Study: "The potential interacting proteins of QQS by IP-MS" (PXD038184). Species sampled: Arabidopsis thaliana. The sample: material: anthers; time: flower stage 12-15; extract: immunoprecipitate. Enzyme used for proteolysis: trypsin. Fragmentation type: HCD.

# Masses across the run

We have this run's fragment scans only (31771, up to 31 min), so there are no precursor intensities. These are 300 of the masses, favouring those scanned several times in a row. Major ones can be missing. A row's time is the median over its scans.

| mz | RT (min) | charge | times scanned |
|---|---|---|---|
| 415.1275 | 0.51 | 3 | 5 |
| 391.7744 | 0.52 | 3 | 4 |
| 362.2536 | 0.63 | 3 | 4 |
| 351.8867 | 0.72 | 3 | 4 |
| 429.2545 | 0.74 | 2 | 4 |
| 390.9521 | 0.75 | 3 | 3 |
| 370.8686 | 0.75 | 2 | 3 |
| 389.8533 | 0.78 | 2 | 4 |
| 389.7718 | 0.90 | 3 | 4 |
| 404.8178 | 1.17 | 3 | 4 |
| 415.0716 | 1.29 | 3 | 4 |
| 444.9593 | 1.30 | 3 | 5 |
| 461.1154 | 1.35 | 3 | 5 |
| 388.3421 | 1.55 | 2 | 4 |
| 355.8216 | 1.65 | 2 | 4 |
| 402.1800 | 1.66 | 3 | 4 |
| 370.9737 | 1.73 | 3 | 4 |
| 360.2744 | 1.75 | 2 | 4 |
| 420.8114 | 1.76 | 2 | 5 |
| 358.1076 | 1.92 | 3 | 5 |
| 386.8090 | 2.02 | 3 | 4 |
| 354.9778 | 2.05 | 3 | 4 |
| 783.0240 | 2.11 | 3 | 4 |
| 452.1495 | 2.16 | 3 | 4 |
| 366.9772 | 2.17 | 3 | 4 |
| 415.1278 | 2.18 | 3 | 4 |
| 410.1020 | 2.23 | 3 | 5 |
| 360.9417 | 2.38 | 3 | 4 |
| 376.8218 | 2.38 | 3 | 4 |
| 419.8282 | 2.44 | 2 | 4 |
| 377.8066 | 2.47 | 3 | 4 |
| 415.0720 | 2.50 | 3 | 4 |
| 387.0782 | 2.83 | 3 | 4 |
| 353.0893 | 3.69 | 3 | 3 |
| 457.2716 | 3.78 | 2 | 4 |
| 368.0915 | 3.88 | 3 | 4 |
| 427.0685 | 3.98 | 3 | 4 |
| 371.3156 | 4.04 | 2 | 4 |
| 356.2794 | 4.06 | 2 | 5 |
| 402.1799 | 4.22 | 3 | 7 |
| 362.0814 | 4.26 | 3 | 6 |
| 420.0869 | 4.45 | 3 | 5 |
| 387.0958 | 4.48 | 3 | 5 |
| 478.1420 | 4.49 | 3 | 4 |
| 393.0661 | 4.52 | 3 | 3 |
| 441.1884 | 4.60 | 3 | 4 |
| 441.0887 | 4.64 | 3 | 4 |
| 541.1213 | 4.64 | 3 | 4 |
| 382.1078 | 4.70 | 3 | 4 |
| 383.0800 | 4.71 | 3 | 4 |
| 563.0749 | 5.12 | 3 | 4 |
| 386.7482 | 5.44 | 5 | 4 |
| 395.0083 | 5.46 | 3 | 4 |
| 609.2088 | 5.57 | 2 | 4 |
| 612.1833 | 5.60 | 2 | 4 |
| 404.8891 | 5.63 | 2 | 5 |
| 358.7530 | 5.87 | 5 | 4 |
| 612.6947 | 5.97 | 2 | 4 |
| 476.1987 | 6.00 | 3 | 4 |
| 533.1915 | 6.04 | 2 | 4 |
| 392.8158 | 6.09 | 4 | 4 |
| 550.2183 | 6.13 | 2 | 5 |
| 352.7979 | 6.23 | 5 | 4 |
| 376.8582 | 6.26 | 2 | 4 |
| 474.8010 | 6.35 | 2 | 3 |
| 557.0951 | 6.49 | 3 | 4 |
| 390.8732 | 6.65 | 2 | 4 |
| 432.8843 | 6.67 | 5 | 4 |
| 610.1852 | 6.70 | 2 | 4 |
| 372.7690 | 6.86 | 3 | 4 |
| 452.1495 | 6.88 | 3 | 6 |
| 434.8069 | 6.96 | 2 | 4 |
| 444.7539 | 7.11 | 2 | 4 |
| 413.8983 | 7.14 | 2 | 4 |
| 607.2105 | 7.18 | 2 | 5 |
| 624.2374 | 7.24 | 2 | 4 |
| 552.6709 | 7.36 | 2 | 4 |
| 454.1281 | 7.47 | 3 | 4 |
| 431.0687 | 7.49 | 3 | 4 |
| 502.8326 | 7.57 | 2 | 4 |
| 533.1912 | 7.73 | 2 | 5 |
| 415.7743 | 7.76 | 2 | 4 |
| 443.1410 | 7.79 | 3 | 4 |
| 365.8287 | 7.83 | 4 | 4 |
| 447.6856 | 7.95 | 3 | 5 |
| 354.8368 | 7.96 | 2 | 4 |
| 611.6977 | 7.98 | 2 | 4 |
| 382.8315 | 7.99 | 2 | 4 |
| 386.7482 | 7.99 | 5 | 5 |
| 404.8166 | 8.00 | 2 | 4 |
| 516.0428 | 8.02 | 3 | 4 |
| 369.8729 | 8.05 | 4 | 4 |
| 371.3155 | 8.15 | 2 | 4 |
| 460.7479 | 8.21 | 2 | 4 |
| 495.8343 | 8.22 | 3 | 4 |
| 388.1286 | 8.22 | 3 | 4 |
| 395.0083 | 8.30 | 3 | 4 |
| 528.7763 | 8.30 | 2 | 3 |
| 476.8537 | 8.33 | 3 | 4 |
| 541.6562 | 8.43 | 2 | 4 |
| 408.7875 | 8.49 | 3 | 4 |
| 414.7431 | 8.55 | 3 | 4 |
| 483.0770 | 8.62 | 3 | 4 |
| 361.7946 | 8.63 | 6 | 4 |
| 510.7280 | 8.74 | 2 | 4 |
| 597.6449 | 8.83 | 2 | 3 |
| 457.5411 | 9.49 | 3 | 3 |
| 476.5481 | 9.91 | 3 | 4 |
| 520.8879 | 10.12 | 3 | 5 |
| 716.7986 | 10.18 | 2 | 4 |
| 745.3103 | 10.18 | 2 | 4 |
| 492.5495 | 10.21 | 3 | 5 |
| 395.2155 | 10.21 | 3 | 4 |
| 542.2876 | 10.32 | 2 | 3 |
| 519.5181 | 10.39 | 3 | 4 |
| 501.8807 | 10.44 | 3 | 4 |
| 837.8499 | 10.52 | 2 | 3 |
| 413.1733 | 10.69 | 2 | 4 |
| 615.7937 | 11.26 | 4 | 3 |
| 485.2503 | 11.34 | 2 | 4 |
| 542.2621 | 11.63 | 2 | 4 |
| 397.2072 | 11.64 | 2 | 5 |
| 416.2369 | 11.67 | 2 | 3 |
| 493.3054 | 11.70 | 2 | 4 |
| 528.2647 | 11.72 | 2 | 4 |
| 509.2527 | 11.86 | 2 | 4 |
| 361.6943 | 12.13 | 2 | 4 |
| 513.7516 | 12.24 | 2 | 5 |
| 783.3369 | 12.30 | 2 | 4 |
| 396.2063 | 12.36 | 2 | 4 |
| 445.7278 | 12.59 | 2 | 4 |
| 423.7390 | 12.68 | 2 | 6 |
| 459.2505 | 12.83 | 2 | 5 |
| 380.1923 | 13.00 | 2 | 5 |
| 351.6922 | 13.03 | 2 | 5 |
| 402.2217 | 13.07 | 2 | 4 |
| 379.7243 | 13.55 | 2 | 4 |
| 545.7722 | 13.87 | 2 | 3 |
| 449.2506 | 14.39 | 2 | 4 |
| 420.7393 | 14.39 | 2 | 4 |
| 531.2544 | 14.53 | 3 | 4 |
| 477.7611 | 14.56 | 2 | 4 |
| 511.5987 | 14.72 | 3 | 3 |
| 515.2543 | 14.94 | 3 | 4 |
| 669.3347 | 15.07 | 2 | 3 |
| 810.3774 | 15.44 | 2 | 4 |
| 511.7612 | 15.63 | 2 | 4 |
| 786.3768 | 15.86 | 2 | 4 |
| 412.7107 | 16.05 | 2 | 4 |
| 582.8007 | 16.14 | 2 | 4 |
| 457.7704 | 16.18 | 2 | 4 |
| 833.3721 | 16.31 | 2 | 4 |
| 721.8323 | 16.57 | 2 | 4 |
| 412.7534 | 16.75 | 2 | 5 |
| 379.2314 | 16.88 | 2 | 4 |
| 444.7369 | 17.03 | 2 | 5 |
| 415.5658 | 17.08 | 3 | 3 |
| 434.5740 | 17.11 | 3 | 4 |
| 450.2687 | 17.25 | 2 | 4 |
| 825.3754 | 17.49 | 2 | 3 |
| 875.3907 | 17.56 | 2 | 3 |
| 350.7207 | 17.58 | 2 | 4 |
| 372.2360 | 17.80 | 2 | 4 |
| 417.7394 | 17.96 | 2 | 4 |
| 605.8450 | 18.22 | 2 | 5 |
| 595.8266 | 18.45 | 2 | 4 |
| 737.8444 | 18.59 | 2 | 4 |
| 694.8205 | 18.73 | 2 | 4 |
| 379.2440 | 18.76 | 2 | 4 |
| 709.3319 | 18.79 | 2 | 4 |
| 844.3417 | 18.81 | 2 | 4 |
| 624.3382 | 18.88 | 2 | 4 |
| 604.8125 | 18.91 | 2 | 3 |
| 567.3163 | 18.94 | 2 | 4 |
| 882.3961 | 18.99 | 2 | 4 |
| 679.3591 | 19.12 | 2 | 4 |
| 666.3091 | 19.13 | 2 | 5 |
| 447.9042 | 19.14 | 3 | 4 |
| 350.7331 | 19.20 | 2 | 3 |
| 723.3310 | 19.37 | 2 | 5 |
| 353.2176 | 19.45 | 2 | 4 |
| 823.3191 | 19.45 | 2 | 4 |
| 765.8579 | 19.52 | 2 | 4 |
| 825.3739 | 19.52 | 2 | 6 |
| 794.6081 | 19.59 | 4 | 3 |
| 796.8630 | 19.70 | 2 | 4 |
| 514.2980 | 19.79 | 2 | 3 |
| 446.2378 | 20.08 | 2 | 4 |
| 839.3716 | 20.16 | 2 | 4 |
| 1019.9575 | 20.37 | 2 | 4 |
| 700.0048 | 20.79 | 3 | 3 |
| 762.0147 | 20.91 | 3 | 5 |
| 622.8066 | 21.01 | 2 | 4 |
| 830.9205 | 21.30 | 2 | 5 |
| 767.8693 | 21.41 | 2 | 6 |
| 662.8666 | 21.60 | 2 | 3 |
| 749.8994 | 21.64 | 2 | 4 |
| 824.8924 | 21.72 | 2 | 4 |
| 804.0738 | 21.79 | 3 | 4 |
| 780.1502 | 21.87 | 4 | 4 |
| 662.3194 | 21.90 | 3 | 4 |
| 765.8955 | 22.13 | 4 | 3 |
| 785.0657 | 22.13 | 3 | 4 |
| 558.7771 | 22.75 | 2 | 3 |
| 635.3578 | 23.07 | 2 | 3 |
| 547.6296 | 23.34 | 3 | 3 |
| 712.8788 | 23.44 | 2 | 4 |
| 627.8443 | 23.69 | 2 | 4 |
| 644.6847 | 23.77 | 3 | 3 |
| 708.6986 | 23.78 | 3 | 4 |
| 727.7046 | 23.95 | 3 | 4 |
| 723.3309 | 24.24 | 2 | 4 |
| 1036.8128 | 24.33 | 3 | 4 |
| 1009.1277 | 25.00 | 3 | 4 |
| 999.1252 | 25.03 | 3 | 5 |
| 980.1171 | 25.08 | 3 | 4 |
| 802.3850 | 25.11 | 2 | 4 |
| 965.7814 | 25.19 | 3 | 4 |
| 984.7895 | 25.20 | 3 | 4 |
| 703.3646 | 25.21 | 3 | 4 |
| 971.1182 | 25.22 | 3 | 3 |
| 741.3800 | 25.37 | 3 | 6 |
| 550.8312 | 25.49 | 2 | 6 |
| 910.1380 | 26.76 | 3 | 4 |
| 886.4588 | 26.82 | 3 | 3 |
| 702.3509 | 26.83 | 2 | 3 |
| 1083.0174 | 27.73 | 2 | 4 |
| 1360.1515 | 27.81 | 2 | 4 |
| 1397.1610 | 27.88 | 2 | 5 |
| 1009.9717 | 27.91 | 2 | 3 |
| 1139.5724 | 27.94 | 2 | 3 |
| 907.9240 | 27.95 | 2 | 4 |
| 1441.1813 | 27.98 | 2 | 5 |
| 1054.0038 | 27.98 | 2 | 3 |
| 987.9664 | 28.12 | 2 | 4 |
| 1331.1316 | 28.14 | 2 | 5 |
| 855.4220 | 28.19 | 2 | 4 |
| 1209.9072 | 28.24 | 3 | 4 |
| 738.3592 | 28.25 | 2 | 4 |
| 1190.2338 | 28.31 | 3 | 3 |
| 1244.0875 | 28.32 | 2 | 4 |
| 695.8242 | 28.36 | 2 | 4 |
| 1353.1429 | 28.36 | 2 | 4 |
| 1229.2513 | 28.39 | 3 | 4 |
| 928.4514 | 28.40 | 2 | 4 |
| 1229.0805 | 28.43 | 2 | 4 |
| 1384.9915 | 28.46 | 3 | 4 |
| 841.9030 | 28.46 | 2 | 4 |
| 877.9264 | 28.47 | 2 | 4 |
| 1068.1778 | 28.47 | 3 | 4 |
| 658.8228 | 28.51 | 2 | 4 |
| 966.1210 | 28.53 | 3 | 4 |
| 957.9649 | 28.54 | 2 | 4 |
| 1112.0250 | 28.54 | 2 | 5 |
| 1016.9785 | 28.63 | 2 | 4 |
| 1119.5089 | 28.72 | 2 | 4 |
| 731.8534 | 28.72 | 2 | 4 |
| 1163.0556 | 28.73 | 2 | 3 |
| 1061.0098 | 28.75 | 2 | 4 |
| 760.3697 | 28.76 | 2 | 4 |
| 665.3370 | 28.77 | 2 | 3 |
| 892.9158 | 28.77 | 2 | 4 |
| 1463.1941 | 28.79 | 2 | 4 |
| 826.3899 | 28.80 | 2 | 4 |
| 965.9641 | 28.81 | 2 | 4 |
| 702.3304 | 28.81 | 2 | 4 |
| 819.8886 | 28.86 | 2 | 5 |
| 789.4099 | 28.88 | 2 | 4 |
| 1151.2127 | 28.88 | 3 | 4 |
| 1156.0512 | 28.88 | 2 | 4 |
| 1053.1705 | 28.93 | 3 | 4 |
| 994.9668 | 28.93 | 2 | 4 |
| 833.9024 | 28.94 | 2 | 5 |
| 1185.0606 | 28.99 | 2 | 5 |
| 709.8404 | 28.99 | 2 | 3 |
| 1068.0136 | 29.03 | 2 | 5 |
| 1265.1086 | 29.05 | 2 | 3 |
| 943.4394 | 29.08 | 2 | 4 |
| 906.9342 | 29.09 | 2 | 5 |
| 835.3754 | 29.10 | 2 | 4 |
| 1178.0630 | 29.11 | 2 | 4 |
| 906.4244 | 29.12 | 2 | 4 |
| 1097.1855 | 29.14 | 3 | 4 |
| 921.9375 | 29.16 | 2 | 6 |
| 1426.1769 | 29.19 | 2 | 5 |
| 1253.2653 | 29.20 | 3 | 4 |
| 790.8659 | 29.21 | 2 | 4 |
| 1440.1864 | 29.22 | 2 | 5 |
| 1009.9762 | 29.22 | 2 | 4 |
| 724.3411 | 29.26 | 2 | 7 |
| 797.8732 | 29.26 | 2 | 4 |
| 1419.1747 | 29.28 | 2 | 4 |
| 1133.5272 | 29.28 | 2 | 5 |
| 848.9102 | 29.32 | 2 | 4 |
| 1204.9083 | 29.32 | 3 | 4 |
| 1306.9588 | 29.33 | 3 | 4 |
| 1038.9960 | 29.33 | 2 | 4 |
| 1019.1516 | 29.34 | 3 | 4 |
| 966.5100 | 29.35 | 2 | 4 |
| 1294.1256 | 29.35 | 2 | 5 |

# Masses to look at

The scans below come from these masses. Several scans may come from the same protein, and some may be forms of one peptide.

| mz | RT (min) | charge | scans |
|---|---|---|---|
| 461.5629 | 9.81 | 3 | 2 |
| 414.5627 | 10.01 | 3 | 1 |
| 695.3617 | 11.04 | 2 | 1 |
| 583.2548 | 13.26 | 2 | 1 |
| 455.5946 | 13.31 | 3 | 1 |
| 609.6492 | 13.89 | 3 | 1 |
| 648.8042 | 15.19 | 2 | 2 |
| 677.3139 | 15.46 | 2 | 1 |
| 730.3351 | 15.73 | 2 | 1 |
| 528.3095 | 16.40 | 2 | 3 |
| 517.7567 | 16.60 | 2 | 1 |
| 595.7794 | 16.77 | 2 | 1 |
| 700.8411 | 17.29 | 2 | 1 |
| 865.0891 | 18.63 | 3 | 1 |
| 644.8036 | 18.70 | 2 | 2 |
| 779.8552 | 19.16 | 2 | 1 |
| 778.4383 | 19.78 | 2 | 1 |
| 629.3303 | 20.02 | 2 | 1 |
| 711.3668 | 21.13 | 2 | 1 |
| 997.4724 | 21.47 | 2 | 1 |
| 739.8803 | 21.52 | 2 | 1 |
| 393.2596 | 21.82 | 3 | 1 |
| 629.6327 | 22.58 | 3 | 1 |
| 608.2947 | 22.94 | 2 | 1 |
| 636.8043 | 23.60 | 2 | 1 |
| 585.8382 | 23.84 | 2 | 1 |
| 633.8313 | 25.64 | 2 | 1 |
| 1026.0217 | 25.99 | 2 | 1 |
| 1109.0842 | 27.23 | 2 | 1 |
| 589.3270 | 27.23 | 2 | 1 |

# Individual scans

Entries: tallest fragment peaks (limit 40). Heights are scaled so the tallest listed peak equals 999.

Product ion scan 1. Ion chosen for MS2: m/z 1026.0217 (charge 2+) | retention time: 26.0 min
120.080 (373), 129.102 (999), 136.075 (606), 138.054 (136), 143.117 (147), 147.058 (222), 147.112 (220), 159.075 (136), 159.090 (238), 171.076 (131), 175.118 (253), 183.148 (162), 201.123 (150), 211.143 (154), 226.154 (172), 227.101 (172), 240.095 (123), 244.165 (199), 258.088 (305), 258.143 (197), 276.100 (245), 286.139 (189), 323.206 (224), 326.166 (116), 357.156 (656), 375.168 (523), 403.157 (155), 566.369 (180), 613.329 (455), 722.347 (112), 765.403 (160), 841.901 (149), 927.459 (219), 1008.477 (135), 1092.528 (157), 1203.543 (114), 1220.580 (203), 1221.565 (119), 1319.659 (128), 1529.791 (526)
Fragment annotation: y1 +K (147.112); y9 (1092.528); y10 +Q (1220.580); y11 +V (1319.659); y13 +PL (1529.791); y13++ (765.403); b2 +C[Propionamide]T (276.100); b3 +V (375.168); y1-H2O (129.102); y2-NH3 (201.123); b2-H2O (258.088); b3-H2O (357.156); a1 (147.058); PL-CO internal (183.148); PL internal (211.143); F immonium (120.080)
Matches:
#1 C[Propionamide]TVFPLVQNQQFEEVAK, 0.40
Protein: Glycine--tRNA ligase, mitochondrial 1 (At1g29880, O23627), if the peptide is right

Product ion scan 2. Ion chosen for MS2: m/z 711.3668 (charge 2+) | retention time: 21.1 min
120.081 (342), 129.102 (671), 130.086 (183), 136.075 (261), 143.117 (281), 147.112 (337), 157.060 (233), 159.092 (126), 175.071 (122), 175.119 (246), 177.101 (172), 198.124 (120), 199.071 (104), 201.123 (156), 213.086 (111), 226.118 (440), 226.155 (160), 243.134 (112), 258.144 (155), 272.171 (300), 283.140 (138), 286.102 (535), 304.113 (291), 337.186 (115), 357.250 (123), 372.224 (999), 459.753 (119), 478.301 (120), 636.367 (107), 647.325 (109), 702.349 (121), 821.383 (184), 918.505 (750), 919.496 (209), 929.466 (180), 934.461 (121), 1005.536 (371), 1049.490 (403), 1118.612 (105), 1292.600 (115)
Fragment annotation: y1 +K (147.112); y4 +FLA (478.301); y6 +SA (636.367); y9 +PNA (918.505); y9++ (459.753); y10 +S (1005.536); y11 +L (1118.612); b2 +SS (175.071); b3 +E (304.113); y1-H2O (129.102); y1-NH3 (130.086); y2-NH3 (201.123); b2-H2O (157.060); b3-H2O (286.102); prec-H2O++ (702.349); PNA internal (283.140); F immonium (120.081)
Matches:
#1 SSELSPNASAFLAK, 0.99
Protein: Aldehyde dehydrogenase family 3 member F1 (ALDH3F1, Q70E96)

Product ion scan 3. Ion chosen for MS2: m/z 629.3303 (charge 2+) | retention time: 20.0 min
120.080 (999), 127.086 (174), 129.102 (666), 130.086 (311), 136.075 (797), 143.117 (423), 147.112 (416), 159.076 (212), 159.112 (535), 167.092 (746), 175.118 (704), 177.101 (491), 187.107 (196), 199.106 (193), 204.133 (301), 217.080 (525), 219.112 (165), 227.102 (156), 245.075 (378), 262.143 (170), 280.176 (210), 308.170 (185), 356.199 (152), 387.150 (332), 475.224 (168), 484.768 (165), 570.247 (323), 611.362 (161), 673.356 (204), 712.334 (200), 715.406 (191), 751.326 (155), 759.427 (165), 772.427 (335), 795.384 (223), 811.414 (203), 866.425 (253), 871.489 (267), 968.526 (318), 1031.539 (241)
Fragment annotation: y1 +R (175.118); y7 (759.427); y10 +GSQ (1031.539); b2 +PE (227.102); b6 (570.247); a2 (199.106)
Matches:
#1 PEGSQAAESLLR, 0.45
Protein: Acetyl-coenzyme A carboxylase carboxyl transferase subunit beta, chloroplastic (accD, P56765), if the peptide is right

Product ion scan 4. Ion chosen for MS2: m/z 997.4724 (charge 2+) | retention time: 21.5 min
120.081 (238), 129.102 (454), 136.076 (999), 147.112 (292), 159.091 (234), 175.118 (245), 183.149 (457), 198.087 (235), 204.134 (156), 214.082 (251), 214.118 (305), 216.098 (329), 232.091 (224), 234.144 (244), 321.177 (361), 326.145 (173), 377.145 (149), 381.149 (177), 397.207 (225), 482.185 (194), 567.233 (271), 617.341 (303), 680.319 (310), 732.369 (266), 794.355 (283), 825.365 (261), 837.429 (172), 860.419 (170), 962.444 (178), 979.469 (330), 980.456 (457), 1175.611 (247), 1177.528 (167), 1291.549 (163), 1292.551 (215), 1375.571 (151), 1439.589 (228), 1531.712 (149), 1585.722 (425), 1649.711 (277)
Fragment annotation: y1 +K (147.112); y2 +S (234.144); y3 +S (321.177); y11 (1175.611); b2 +[Carbamidomethyl]-SS (232.091); b4 +YS (482.185); y1-H2O (129.102); b2-H2O (214.082); b3-H2O (377.145); Y immonium (136.076)
Matches:
#1 [Carbamidomethyl]-SSYSSSYSNNVDLLVSSK, 0.35
Protein: Acetyl-coenzyme A carboxylase carboxyl transferase subunit beta, chloroplastic (accD, P56765), if the peptide is right

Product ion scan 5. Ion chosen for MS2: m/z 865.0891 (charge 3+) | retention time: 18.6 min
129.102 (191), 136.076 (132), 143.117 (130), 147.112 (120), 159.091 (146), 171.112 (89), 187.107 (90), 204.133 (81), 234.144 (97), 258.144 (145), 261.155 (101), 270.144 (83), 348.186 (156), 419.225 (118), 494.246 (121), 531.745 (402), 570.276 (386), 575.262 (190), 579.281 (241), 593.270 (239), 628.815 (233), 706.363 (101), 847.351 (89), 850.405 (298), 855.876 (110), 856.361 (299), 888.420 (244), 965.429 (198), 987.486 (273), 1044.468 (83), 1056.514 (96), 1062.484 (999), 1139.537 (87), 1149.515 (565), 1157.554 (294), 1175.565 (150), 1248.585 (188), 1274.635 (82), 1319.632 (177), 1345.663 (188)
Fragment annotation: y1 +K (147.112); y2 +G (204.133); y3 +G (261.155); y4 +S (348.186); y5 +A (419.225); y6 +C[Propionamide] (593.270); y9 +GSL (850.405); y10 +D (965.429); y11 +P (1062.484); y11++ (531.745); y12 +S (1149.515); y12++ (575.262); y13 +V (1248.585); y14 +A (1319.632); b9 (888.420); b10 +V (987.486); b10++ (494.246); b12 +ST (1175.565); b13 +V (1274.635); b14 +A (1345.663); y1-H2O (129.102); y2-NH3 (187.107); y11-H2O (1044.468); b11-H2O (1056.514); b12-H2O (1157.554); b12-H2O++ (579.281); b13-H2O++ (628.815); VA-CO internal (143.117); VA internal (171.112); AVS internal (258.144); Y immonium (136.076)
Matches:
#1 STLAGHTGYVSTVAVSPDGSLC[Propionamide]ASGGK, 0.90
Protein: Small ribosomal subunit protein RACK1z (RACK1A, O24456)

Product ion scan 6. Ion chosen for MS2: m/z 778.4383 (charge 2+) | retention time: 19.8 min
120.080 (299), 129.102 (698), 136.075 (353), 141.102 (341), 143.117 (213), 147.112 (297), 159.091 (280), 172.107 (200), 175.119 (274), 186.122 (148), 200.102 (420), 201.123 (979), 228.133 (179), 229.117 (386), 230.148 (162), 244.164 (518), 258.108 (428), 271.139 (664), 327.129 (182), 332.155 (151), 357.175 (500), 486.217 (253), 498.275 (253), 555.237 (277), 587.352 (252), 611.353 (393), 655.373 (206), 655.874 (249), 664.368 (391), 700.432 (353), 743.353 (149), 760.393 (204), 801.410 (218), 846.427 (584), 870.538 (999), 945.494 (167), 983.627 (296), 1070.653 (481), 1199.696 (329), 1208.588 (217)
Fragment annotation: y1 +K (147.112); y2 +P (244.164); y5 +NTK (587.352); y6 +I (700.432); y8 +GI (870.538); y9 +I (983.627); y10 +S (1070.653); y11 +E (1199.696); b2 +DI (229.117); b3 +Q (357.175); b4 +E (486.217); b7 +SIG (743.353); y1-H2O (129.102); y12-H2O++ (655.373); b5-H2O (555.237); a2 (201.123); IN internal (228.133); TK internal (230.148); QE internal (258.108); y12-H2O++ 13C (655.874)
Matches:
#1 DIQESIGIINTKPK, 0.99
Protein: Aldehyde dehydrogenase family 3 member F1 (ALDH3F1, Q70E96)

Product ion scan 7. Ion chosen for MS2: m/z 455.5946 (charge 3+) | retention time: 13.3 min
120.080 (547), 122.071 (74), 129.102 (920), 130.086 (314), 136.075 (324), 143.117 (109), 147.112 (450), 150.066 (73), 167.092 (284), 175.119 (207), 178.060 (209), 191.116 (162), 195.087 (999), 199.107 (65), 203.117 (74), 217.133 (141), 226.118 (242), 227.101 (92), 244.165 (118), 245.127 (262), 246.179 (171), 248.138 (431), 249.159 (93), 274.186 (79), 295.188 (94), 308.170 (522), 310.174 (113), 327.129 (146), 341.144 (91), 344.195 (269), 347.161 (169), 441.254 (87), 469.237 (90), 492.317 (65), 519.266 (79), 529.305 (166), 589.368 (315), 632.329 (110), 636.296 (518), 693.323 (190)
Fragment annotation: y1 +K (147.112); y2 +V (246.179); y4 +FV (492.317); y5 +P (589.368); y5++ (295.188); y9++ (529.305); b2 +GH (195.087); b3 +L (308.170); b4++ +P (203.117); y1-H2O (129.102); y1-NH3 (130.086); a2 (167.092); PE-CO internal (199.107); PF-CO internal (217.133); PE internal (227.101); PF internal (245.127); PEN internal (341.144); PFV internal (344.195); PENK internal (469.237); F immonium (120.080)
Matches:
#1 GHLPENKPFVVK, 0.99
Protein: Large ribosomal subunit protein uL15y (RPL27AB, Q9LR33) (or a close relative)

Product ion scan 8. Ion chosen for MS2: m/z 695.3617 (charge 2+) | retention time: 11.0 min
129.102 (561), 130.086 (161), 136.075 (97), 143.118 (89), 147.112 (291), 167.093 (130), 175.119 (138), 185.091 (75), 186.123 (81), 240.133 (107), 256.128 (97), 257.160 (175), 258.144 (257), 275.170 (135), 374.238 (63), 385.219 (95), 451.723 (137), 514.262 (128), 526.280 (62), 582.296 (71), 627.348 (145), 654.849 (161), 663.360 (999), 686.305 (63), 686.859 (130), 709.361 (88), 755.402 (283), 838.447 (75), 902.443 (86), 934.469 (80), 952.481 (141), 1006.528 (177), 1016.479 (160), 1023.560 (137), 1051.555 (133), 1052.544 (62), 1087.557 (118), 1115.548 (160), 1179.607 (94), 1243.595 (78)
Fragment annotation: y1 +K (147.112); y2 +Q (275.170); y3 +V (374.238); b3 +RVE (385.219); b4 +E (514.262); b5 +L (627.348); b6 +Q (755.402); b7 +M[Oxidation] (902.443); b7++ (451.723); b8 +N (1016.479); b9 +V (1115.548); b10 +Q (1243.595); y1-H2O (129.102); y1-NH3 (130.086); y2-H2O (257.160); y2-NH3 (258.144); b8-CH4SO (952.481); b9-CH4SO (1051.555); b10-CH4SO (1179.607); a9 (1087.557); prec-CH4SO++ (663.360)
Matches:
#1 RVEELQM[Oxidation]NVQK, 0.99
Protein: Small ribosomal subunit protein uS3c (rps3, P56798)

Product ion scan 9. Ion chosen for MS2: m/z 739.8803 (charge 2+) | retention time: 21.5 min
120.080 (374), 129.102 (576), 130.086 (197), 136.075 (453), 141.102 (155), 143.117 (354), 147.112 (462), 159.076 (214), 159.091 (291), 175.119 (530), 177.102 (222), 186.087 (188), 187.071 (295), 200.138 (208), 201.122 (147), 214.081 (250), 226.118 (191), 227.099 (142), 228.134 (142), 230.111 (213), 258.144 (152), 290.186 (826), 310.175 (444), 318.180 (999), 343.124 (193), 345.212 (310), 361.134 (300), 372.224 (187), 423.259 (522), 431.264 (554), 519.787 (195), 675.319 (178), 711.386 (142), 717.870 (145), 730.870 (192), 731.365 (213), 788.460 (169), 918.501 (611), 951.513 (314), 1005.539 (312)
Fragment annotation: y1 +K (147.112); y9 (918.501); y10 +S (1005.539); b3 +[Carbamidomethyl]-SSE (361.134); y1-H2O (129.102); y1-NH3 (130.086); y2-H2O (200.138); y2-NH3 (201.122); b2-H2O (214.081); b3-H2O (343.124); prec-H2O++ (730.870); prec-NH3++ (731.365); ASA internal (230.111); F immonium (120.080)
Matches:
#1 [Carbamidomethyl]-SSELSPNASAFLAK, 0.35
Protein: Aldehyde dehydrogenase family 3 member F1 (ALDH3F1, Q70E96), if the peptide is right

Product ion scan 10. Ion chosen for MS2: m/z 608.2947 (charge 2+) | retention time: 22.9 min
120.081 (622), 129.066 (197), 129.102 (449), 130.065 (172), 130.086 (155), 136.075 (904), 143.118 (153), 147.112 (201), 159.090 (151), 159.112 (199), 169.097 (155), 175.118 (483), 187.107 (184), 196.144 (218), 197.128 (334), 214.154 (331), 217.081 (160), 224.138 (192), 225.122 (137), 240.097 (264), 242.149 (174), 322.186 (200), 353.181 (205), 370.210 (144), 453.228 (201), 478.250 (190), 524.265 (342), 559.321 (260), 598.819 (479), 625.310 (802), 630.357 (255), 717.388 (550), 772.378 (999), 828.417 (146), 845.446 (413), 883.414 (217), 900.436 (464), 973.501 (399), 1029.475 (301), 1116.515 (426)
Fragment annotation: y1 +R (175.118); y2 +F (322.186); y3 +M (453.228); y4 +A (524.265); y5 +T (625.310); y6 +F (772.378); y7 +Q (900.436); y8 +E (1029.475); y9 +S (1116.515); b2 +VS (187.107); y7-NH3 (883.414); b2-H2O (169.097); a2 (159.112); SE internal (217.081); F immonium (120.081)
Matches:
#1 VSEQFTAMFR, 0.99
Protein: Tubulin beta-3 chain (TUBB3, Q9ASR0) (or a close relative)

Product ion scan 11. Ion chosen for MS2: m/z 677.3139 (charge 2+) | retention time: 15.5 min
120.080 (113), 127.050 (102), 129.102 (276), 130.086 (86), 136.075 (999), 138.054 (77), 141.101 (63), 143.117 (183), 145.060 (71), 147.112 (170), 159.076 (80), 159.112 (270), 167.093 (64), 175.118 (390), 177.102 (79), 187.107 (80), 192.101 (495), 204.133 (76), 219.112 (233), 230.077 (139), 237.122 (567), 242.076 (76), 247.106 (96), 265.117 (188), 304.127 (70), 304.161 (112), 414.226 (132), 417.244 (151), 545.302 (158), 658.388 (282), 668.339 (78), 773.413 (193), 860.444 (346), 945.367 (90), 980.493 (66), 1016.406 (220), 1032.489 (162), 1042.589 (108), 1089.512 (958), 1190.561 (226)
Fragment annotation: y1 +R (175.118); y2 +E (304.161); y3 +L (417.244); y4 +Q (545.302); y5 +L (658.388); y6 +D (773.413); y7 +S (860.444); y8 +D[Carbamidomethyl] (1032.489); y9 +G (1089.512); y10 +T (1190.561); b2 +YT (265.117); b2-H2O (247.106); b3-H2O (304.127); a2 (237.122); TG internal (159.076); GD[Carbamidomethyl] internal (230.077); Y immonium (136.075)
Matches:
#1 YTGD[Carbamidomethyl]SDLQLER, 0.90
Protein: Tubulin beta-3 chain (TUBB3, Q9ASR0)

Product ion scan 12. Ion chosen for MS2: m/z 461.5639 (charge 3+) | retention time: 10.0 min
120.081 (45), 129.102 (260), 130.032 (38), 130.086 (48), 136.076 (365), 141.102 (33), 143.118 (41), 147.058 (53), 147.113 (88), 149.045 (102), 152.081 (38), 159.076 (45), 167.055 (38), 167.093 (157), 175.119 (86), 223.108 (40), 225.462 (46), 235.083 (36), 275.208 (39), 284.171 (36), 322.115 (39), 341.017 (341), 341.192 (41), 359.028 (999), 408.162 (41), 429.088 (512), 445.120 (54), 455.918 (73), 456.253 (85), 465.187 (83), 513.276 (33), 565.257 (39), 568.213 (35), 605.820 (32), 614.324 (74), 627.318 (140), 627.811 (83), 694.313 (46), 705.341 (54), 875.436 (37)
Fragment annotation: y1 +K (147.113); y2 +K (275.208); y5 +EED[Carbamidomethyl] (705.341); y7 +GL (875.436); b5 (565.257); y1-H2O (129.102); y1-NH3 (130.086); Y immonium (136.076)
Matches:
#1 KYSEGLEED[Carbamidomethyl]KK, 0.15
#2 KYSEGLE[Carbamidomethyl]EDKK, 0.10
#3 KYSEGLEE[Carbamidomethyl]DKK, 0.10
Protein: Small ribosomal subunit protein uS3c (rps3, P56798), if the peptide is right

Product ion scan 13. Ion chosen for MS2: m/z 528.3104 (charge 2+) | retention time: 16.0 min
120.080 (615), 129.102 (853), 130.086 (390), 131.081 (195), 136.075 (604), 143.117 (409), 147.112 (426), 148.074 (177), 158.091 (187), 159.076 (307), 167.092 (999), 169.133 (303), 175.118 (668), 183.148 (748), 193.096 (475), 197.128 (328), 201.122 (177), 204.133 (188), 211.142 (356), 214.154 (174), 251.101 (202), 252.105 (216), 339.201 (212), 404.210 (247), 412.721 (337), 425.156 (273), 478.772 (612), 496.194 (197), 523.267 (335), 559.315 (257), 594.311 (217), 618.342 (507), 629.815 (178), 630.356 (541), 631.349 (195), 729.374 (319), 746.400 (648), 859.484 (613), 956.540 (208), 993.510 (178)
Fragment annotation: y1 +K (147.112); y3 +E[Carbamidomethyl]A (404.210); y5 +TI (618.342); y6 +Q (746.400); y7 +L (859.484); y8 +P (956.540); y8++ (478.772); b2 +VP (197.128); y1-H2O (129.102); y1-NH3 (130.086); y2-NH3 (201.122); y6-NH3 (729.374); a2 (169.133); PLQ internal (339.201)
Matches:
#1 VPLQTIE[Carbamidomethyl]AK, 0.75
Protein: Small ribosomal subunit protein uS3c (rps3, P56798), if the peptide is right

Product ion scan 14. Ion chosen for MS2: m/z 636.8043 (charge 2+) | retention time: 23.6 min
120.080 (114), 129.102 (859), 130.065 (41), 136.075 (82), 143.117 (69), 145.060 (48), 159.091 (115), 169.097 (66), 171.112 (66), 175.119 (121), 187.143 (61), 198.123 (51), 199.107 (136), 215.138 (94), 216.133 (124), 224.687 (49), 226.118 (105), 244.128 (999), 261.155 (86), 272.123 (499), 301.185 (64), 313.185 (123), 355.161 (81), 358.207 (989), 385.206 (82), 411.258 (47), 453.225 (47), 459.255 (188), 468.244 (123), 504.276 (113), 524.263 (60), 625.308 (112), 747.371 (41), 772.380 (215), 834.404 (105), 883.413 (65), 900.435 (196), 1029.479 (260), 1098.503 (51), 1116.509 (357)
Against scan 10, this peptide measures about 57.02 Da heavier. Recurring here: that scan's y1, y3, y4, y5, y6, y7, y8 and y9. Moved by the same mass: scan 10's b2 to 244.128.
Fragment annotation: y1 +R (175.119); y3 +MF (453.225); y4 +A (524.263); y5 +T (625.308); y6 +F (772.380); y7 +Q (900.435); y8 +E (1029.479); y9 +S (1116.509); b2 +[Carbamidomethyl]-VS (244.128); b9 (1098.503); y7-NH3 (883.413); b2-H2O (226.118); b3-H2O (355.161); a1 (129.102); a2 (216.133); F immonium (120.080)
Matches:
#1 [Carbamidomethyl]-VSEQFTAMFR, 0.75
Protein: Tubulin beta-3 chain (TUBB3, Q9ASR0) (or a close relative), if the peptide is right

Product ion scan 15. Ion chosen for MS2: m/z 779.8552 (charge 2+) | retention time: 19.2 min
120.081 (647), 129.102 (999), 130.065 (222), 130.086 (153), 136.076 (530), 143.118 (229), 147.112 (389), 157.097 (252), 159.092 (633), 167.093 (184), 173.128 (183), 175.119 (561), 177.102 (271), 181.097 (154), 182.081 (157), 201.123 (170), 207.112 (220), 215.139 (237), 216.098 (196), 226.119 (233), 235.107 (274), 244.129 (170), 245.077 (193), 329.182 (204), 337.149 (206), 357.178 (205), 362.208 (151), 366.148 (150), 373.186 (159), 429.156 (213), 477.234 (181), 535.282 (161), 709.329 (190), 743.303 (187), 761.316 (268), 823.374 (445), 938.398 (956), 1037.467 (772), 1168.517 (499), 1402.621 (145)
Fragment annotation: y1 +R (175.119); y5 (535.282); y6 +C[Propionamide] (709.329); y7 +N (823.374); y8 +D (938.398); y9 +V (1037.467); y10 +M (1168.517); y12 +SF (1402.621); b2 +GV (157.097); b3 +S (244.129); b3-H2O (226.119); b4-H2O (373.186); a2 (129.102); SF-CO internal (207.112); SF internal (235.107); SFM internal (366.148); F immonium (120.081)
Matches:
#1 GVSFMVDNC[Propionamide]STTAR, 0.90
Protein: Ketol-acid reductoisomerase, chloroplastic (At3g58610, Q05758)

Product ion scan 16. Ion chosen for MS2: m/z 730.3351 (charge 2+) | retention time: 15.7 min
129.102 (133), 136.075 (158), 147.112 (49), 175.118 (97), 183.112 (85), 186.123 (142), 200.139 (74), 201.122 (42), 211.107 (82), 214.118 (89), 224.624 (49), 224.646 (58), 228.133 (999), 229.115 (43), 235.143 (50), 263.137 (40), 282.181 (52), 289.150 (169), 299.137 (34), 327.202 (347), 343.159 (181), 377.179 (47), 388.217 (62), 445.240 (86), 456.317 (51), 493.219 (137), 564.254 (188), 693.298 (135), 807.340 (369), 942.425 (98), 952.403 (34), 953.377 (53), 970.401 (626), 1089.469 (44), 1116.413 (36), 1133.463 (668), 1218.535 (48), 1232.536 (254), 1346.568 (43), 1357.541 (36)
Fragment annotation: y1 +R (175.118); y4 +SC[Propionamide]G (493.219); y5 +A (564.254); y6 +E (693.298); y7 +N (807.340); y8 +Y (970.401); y9 +Y (1133.463); y10 +V (1232.536); y11 +N (1346.568); b2 +IN (228.133); b3 +V (327.202); y8-NH3 (953.377); b2-NH3 (211.107); a2 (200.139); NV-CO internal (186.123); NV internal (214.118); VY-CO internal (235.143); VY internal (263.137); NVY internal (377.179); Y immonium (136.075)
Matches:
#1 INVYYNEASC[Propionamide]GR, 0.70
Protein: Tubulin beta-3 chain (TUBB3, Q9ASR0), if the peptide is right

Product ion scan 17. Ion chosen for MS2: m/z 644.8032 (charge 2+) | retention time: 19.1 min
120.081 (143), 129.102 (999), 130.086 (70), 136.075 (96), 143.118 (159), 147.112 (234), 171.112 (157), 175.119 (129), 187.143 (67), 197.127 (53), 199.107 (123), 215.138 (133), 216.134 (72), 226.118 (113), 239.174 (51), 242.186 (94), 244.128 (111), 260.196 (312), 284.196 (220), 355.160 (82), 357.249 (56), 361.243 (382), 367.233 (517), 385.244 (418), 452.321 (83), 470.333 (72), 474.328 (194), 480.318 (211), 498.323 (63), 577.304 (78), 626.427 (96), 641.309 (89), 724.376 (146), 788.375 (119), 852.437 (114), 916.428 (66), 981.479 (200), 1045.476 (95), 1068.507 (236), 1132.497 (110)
Fragment annotation: y1 +R (175.119); y5 (641.309); y6 +F (788.375); y7 +Q (916.428); y8 +E (1045.476); y9 +S (1132.497); b2 +[Carbamidomethyl]-VS (244.128); y5-CH4SO (577.304); y6-CH4SO (724.376); y7-CH4SO (852.437); y8-CH4SO (981.479); y9-CH4SO (1068.507); b2-H2O (226.118); b3-H2O (355.160); a1 (129.102); a2 (216.134); F immonium (120.081)
Matches:
#1 [Carbamidomethyl]-VSEQFTAM[Oxidation]FR, 0.85
Protein: Tubulin beta-3 chain (TUBB3, Q9ASR0) (or a close relative)

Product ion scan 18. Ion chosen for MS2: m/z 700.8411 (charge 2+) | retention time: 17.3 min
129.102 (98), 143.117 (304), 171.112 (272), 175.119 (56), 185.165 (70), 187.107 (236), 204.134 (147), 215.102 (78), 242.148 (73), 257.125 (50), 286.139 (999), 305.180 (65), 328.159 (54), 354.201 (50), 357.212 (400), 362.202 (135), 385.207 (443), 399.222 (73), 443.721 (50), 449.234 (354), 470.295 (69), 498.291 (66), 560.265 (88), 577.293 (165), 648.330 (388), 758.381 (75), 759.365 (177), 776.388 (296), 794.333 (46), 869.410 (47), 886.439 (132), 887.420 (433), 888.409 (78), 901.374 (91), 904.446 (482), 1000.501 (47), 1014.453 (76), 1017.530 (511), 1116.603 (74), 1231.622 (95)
Fragment annotation: no ion series assigned
Matches: no peptide assigned

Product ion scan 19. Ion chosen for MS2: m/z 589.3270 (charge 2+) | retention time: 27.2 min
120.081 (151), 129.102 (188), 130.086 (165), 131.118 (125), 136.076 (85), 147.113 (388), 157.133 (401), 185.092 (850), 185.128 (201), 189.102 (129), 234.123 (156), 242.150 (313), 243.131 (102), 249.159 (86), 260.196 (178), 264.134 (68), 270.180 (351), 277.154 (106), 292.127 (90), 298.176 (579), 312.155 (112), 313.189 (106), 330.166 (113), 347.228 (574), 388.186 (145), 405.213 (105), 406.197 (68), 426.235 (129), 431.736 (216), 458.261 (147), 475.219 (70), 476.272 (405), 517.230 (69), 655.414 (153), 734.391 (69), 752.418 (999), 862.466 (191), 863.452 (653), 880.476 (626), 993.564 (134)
Fragment annotation: y1 +K (147.113); y2 +L (260.196); y3 +S (347.228); y4 +E (476.272); y6 +YL (752.418); y7 +Q (880.476); y8 +L (993.564); b2 +[Acetyl]-AA (185.092); b3 +L (298.176); b4 +Q (426.235); y1-H2O (129.102); y1-NH3 (130.086); y4-H2O (458.261); y7-H2O (862.466); y7-NH3 (863.452); y7-H2O++ (431.736); a3 (270.180); AL-CO internal (157.133); AL internal (185.128); LQ internal (242.150); LE internal (243.131); YL-CO internal (249.159); QY-CO internal (264.134); YL internal (277.154); QY internal (292.127); LES-H2O internal (312.155); ALQ internal (313.189); LES internal (330.166); YLE-H2O internal (388.186); LQY internal (405.213); YLE internal (406.197); Y immonium (136.076)
Matches:
#1 [Acetyl]-AALQYLESLK, 0.99
Protein: 26S proteasome non-ATPase regulatory subunit 13 homolog A (RPN9A, Q8RWF0)

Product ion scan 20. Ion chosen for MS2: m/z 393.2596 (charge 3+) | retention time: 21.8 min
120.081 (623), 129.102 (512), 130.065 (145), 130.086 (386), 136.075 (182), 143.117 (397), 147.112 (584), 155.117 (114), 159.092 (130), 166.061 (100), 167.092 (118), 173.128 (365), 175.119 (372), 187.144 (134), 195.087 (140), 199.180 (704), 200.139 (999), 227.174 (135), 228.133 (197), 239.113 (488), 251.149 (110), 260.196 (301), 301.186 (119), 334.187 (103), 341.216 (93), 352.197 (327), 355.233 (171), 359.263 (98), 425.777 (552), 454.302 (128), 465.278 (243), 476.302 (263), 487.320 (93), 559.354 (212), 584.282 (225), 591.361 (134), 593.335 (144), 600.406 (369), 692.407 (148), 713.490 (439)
Fragment annotation: y1 +K (147.112); y2 +L (260.196); y3 +V (359.263); y4 +Q (487.320); y5 +I (600.406); y6 +I (713.490); y7++ +H (425.777); y8++ +T (476.302); b2 +LI (227.174); b4 +TH (465.278); y1-H2O (129.102); y1-NH3 (130.086); a2 (199.180); ITH-H2O internal (334.187); IQV internal (341.216); ITH internal (352.197); IIQ internal (355.233); IIQV internal (454.302)
Matches:
#1 LITHIIQVLK, 0.99
Protein: Glutamate decarboxylase 5 (GAD5, Q9LSH2)

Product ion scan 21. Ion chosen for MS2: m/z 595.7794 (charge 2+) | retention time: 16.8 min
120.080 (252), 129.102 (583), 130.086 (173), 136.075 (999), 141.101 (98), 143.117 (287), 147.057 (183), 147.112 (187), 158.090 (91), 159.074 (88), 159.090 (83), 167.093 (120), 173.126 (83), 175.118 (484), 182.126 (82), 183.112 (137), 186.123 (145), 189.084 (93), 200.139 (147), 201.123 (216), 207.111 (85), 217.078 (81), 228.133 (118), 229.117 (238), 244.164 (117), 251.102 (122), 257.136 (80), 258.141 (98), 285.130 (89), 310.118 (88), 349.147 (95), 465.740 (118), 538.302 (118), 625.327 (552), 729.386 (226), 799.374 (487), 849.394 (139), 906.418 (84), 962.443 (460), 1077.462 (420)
Fragment annotation: y1 +R (175.118); y4 +YTV (538.302); y5 +S (625.327); y6 +C[Propionamide] (799.374); y7 +Y (962.443); y8 +D (1077.462); b2 +ID (229.117); y1-NH3 (158.090); a2 (201.123); SY internal (251.102); Y immonium (136.075)
Matches:
#1 IDYC[Propionamide]SYTVR, 0.90
Protein: Small ribosomal subunit protein uS3c (rps3, P56798)

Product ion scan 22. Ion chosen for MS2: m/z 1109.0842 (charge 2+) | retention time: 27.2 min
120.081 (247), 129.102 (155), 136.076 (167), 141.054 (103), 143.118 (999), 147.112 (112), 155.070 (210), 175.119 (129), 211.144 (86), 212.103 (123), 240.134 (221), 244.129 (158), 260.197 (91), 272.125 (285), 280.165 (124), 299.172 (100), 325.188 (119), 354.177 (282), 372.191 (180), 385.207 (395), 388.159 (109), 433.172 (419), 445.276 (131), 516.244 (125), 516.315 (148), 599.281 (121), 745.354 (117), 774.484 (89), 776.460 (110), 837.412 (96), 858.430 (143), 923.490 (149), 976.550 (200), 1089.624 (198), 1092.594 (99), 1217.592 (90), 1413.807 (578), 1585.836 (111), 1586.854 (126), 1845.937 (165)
Fragment annotation: y1 +K (147.112); y2 +L (260.197); y4 +GQ (445.276); y5 +A (516.315); y7 +FI (776.460); y9 +AE (976.550); y10 +L (1089.624); y13 +PNI (1413.807); y15 +GD (1585.836); y17++ +PY (923.490); b3 +[Carbamidomethyl]-ISN (372.191); y1-H2O (129.102); b2-H2O (240.134); b3-H2O (354.177); a1 (143.118); NP internal (212.103); GQL internal (299.172); PNI internal (325.188); PYGD internal (433.172); F immonium (120.081); Y immonium (136.076)
Matches:
#1 [Carbamidomethyl]-ISNPYGDPNILAEFIAGQLK, 0.70
Protein: Small ribosomal subunit protein uS3c (rps3, P56798), if the peptide is right

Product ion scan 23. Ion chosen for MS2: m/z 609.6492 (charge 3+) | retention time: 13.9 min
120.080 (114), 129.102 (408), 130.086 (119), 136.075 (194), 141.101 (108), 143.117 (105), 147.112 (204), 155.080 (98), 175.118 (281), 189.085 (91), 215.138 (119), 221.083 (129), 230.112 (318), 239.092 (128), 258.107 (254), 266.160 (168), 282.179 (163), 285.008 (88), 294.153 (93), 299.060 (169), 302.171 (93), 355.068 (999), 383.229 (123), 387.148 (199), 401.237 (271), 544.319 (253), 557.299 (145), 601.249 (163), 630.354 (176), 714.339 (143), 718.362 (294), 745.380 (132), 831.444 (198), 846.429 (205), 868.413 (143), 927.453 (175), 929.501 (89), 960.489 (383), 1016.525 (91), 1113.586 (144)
Fragment annotation: y1 +R (175.118); y5 (630.354); y6 +D (745.380); y7 +T (846.429); y9 +GL (1016.525); y10 +P (1113.586); y10++ (557.299); b6 (714.339); b8 +PG (868.413)
Matches:
#1 KGEND[Carbamidomethyl]LPGLTDTEKPR, 0.40
#2 KGE[Carbamidomethyl]NDLPGLTDTEKPR, 0.35
Protein: Small ribosomal subunit protein eS6z (RPS6A, O48549), if the peptide is right

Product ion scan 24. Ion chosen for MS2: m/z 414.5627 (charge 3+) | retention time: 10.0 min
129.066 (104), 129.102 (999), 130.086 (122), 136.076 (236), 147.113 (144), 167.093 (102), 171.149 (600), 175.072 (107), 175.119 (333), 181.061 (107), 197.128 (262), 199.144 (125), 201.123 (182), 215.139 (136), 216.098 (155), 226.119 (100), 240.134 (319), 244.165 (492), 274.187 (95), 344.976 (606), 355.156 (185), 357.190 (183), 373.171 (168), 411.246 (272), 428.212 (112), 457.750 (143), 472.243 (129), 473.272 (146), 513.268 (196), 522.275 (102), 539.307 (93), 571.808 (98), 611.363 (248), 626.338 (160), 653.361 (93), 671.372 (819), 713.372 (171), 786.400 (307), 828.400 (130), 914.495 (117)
Fragment annotation: y1 +K (147.113); y2 +P (244.165); y4 +TQ (473.272); y6 +PT (671.372); y7 +D (786.400); y8 +K (914.495); y8++ (457.750); y9++ +E (522.275); y10++ +V (571.808); b2 +VV (199.144); y1-H2O (129.102); y1-NH3 (130.086); y6-H2O (653.361); y9-H2O++ (513.268); a2 (171.149); EKD internal (373.171); PTTQ internal (428.212); VEKD internal (472.243)
Matches:
#1 VVEKDPTTQPK, 0.99
Protein: Protein CDI (CDI, Q9XIP8)
Probably mixed in: ELSSDSSQHVR (3+, m/z 415.53): y1 (175.119); y2 (274.187); y3 (411.246); y4 (539.307); y5 (626.338); y6 (713.372); y7 (828.400)

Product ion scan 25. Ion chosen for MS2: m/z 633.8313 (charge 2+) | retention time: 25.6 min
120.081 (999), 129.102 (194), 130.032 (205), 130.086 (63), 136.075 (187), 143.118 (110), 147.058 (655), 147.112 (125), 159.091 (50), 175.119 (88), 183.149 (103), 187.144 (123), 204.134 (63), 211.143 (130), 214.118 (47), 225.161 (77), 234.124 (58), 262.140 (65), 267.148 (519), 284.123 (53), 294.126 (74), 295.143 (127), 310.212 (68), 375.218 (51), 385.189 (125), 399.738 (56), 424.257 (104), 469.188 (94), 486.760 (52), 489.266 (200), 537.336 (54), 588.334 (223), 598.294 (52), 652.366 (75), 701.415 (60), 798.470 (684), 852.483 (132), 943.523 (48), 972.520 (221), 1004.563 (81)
Fragment annotation: y1 +K (147.112); y2 +D (262.140); y3 +L (375.218); y4 +N (489.266); y5 +V (588.334); y6 +I (701.415); y7 +P (798.470); y7++ (399.738); y8 +C[Propionamide] (972.520); y8++ (486.760); b2 +FF (295.143); b3 +C[Propionamide] (469.188); y1-H2O (129.102); y1-NH3 (130.086); a2 (267.148); PI-CO internal (183.149); PI internal (211.143); VN internal (214.118); PIV internal (310.212); C[Propionamide]PI internal (385.189); PIVN internal (424.257); PIVNL internal (537.336); PIVNLD internal (652.366); F immonium (120.081)
Matches:
#1 FFC[Propionamide]PIVNLDK, 0.90
Protein: Large ribosomal subunit protein uL15y (RPL27AB, Q9LR33) (or a close relative)

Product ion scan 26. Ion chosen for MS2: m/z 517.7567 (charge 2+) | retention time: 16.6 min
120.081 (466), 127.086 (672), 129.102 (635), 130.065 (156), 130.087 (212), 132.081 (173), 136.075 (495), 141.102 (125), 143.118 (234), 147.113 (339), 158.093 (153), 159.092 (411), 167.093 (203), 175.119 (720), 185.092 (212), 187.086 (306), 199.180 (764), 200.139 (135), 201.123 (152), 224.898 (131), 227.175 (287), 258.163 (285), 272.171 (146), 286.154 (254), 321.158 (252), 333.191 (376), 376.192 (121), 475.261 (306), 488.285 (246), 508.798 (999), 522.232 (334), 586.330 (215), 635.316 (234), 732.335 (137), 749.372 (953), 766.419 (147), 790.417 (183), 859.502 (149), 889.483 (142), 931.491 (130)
Fragment annotation: y1 +K (147.113); y2 +C[Propionamide] (321.158); y4 +SN (522.232); y5 +L (635.316); b2 +VW (286.154); y1-H2O (129.102); y1-NH3 (130.087); y6-NH3 (732.335); W immonium (159.092)
Matches:
#1 VWNLSNC[Propionamide]K, 0.90
Protein: Small ribosomal subunit protein RACK1z (RACK1A, O24456)

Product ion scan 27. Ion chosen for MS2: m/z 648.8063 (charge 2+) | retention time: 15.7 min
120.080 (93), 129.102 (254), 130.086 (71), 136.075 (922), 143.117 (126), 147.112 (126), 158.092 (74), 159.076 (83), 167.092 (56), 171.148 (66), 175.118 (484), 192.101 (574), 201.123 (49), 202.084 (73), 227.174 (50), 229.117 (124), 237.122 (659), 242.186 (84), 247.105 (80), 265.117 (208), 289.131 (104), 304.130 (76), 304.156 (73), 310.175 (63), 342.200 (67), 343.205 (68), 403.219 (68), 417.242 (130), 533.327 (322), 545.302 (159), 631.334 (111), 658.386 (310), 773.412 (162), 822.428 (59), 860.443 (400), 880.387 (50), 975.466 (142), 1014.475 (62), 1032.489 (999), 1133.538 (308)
Against scan 11, this peptide measures about 57.02 Da lighter. Shared peaks include scan 11's b2, y1, y2, y3, y4, y5, y6 and y7. Moved by the same mass: scan 11's y8 to 975.466, y9 to 1032.489, y10 to 1133.538.
Fragment annotation: y1 +R (175.118); y2 +E (304.156); y3 +L (417.242); y4 +Q (545.302); y5 +L (658.386); y6 +D (773.412); y7 +S (860.443); y8 +D (975.466); y9 +G (1032.489); y10 +T (1133.538); b2 +YT (265.117); y1-NH3 (158.092); y9-H2O (1014.475); b2-H2O (247.105); b3-H2O (304.130); a2 (237.122); TG internal (159.076); DL-CO internal (201.123); DL internal (229.117); Y immonium (136.075)
Matches:
#1 YTGDSDLQLER, 0.99
Protein: Tubulin beta-3 chain (TUBB3, Q9ASR0)

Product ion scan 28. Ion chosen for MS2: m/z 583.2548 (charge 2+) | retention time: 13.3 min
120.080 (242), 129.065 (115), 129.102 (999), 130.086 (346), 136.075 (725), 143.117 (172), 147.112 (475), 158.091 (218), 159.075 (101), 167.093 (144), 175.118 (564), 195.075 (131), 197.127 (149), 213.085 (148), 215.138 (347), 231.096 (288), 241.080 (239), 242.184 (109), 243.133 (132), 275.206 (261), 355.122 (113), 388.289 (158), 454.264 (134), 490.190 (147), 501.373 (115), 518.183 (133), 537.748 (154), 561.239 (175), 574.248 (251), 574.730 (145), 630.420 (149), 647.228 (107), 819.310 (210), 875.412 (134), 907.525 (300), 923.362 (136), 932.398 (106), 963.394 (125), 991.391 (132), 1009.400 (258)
Fragment annotation: y1 +R (175.118); y7 (923.362); b2 +IE (243.133); b8 (991.391); y1-NH3 (158.091); a2 (215.138); a8 (963.394); prec-H2O++ (574.248); prec-NH3++ (574.730)
Matches:
#1 IEEAC[Carbamidomethyl]DLC[Carbamidomethyl]R, 0.40
Protein: Nuclear pore complex protein NUP107 (NUP107, Q8L748), if the peptide is right

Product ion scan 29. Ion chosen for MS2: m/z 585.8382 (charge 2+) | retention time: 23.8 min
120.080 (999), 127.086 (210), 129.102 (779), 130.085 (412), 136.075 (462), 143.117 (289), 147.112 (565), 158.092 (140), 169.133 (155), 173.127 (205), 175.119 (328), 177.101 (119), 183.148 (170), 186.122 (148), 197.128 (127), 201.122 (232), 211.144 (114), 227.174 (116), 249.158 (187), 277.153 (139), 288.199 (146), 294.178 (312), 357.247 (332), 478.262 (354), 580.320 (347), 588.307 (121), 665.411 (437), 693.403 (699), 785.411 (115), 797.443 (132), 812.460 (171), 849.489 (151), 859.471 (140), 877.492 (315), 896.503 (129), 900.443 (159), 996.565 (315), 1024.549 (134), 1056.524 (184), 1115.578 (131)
Fragment annotation: y1 +K (147.112); y2 +F (294.178); y4 +PS (478.262); b4 (580.320); b5 +I (693.403); b7 +PS (877.492); b8 +F (1024.549); y1-H2O (129.102); y1-NH3 (130.085); y2-NH3 (277.153); b7-H2O (859.471); a5 (665.411); a7 (849.489); a8 (996.565); IP-CO internal (183.148); IP internal (211.144); F immonium (120.080); Y immonium (136.075)
Matches:
#1 RLFYIPSFK, 0.98
Protein: Glycine--tRNA ligase, mitochondrial 1 (At1g29880, O23627)

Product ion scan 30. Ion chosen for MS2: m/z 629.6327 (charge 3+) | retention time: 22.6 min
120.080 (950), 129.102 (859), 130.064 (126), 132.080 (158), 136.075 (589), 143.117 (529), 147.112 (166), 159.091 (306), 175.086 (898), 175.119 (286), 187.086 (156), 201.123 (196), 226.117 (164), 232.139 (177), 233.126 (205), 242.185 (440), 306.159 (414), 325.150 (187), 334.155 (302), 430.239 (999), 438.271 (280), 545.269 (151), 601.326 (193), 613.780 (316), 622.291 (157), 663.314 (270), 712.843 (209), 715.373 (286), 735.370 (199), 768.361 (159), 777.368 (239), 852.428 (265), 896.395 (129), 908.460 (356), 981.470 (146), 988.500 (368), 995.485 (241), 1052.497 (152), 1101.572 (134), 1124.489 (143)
Fragment annotation: y1 +R (175.119); y2 +G (232.139); y4 +PT (430.239); y5 +D (545.269); y7 +GI (715.373); y8 +H (852.428); y9 +E[Methyl] (995.485); y11++ +C[Carbamidomethyl]A (613.780); y12++ +V (663.314); y13++ +V (712.843); y14++ +E (777.368); b2 +FW (334.155); y14-H2O++ (768.361); a2 (306.159); F immonium (120.080); W immonium (159.091)
Matches:
#1 FWEVVC[Carbamidomethyl]AE[Methyl]HGIDPTGR, 0.85
Protein: Tubulin beta-3 chain (TUBB3, Q9ASR0)

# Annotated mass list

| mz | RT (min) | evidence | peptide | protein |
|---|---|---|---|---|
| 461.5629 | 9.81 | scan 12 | KYSEGLEED[Carbamidomethyl]KK (only a guess) | rps3, if the peptide is right |
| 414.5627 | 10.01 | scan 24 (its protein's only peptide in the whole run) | VVEKDPTTQPK | CDI (rests on one peptide) |
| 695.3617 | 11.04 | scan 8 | RVEELQM[Oxidation]NVQK | rps3 |
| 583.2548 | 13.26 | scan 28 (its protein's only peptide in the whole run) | IEEAC[Carbamidomethyl]DLC[Carbamidomethyl]R (only a guess) | NUP107, if the peptide is right (rests on one peptide) |
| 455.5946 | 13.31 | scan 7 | GHLPENKPFVVK | RPL27AB (or a close relative) |
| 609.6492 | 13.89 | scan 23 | KGEND[Carbamidomethyl]LPGLTDTEKPR (only a guess) | RPS6A, if the peptide is right |
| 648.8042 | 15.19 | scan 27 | YTGDSDLQLER | TUBB3 |
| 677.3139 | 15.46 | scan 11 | YTGD[Carbamidomethyl]SDLQLER | TUBB3 |
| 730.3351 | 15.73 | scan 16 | INVYYNEASC[Propionamide]GR (uncertain) | TUBB3, if the peptide is right |
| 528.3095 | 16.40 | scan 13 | VPLQTIE[Carbamidomethyl]AK (uncertain) | rps3, if the peptide is right |
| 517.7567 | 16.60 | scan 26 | VWNLSNC[Propionamide]K | RACK1A |
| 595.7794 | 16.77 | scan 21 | IDYC[Propionamide]SYTVR | rps3 |
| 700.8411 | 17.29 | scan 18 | no label | - |
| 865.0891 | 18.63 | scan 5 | STLAGHTGYVSTVAVSPDGSLC[Propionamide]ASGGK | RACK1A |
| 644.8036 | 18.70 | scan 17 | [Carbamidomethyl]-VSEQFTAM[Oxidation]FR | TUBB3 (or a close relative) |
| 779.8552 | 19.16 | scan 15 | GVSFMVDNC[Propionamide]STTAR | At3g58610 |
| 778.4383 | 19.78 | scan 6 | DIQESIGIINTKPK | ALDH3F1 |
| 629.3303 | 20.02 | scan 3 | PEGSQAAESLLR (only a guess) | accD, if the peptide is right |
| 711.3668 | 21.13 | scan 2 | SSELSPNASAFLAK | ALDH3F1 |
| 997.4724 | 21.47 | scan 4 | [Carbamidomethyl]-SSYSSSYSNNVDLLVSSK (only a guess) | accD, if the peptide is right |
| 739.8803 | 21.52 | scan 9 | [Carbamidomethyl]-SSELSPNASAFLAK (only a guess) | ALDH3F1, if the peptide is right |
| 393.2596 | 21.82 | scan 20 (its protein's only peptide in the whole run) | LITHIIQVLK | GAD5 (rests on one peptide) |
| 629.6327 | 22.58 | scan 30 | FWEVVC[Carbamidomethyl]AE[Methyl]HGIDPTGR | TUBB3 |
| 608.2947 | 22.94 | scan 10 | VSEQFTAMFR | TUBB3 (or a close relative) |
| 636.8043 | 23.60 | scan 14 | [Carbamidomethyl]-VSEQFTAMFR (uncertain) | TUBB3 (or a close relative), if the peptide is right |
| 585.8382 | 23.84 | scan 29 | RLFYIPSFK | At1g29880 |
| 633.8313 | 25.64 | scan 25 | FFC[Propionamide]PIVNLDK | RPL27AB (or a close relative) |
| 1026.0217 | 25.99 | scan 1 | C[Propionamide]TVFPLVQNQQFEEVAK (only a guess) | At1g29880, if the peptide is right |
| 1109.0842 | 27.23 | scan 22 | [Carbamidomethyl]-ISNPYGDPNILAEFIAGQLK (uncertain) | rps3, if the peptide is right |
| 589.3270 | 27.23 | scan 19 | [Acetyl]-AALQYLESLK | RPN9A |

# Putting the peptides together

- Scans 2 and 6: 2 peptides of Aldehyde dehydrogenase family 3 member F1 (ALDH3F1, Q70E96). These scans cover residues 143-156 and 359-372 of its 484 residues. Scan 9 may belong here too.
- Scans 5 and 26: 2 peptides of Small ribosomal subunit protein RACK1z (RACK1A, O24456). These scans cover residues 178-185 and 188-214 of its 327 residues.
- Scans 7 and 25: 2 peptides of Large ribosomal subunit protein uL15y (RPL27AB, Q9LR33). These scans cover residues 68-77 and 112-123 of its 146 residues. Each could also come from a close relative.
- Scans 8 and 21: 2 peptides of Small ribosomal subunit protein uS3c (rps3, P56798). These scans cover residues 91-101 and 193-201 of its 218 residues. Scans 12, 13 and 22 may belong here too.
- Scans 10, 11, 17, 27 and 30: 3 peptides of Tubulin beta-3 chain (TUBB3, Q9ASR0). These scans cover residues 20-46 and 381-390 of its 450 residues. 1 of the peptides could also come from a close relative. Scans 14 and 16 may belong here too.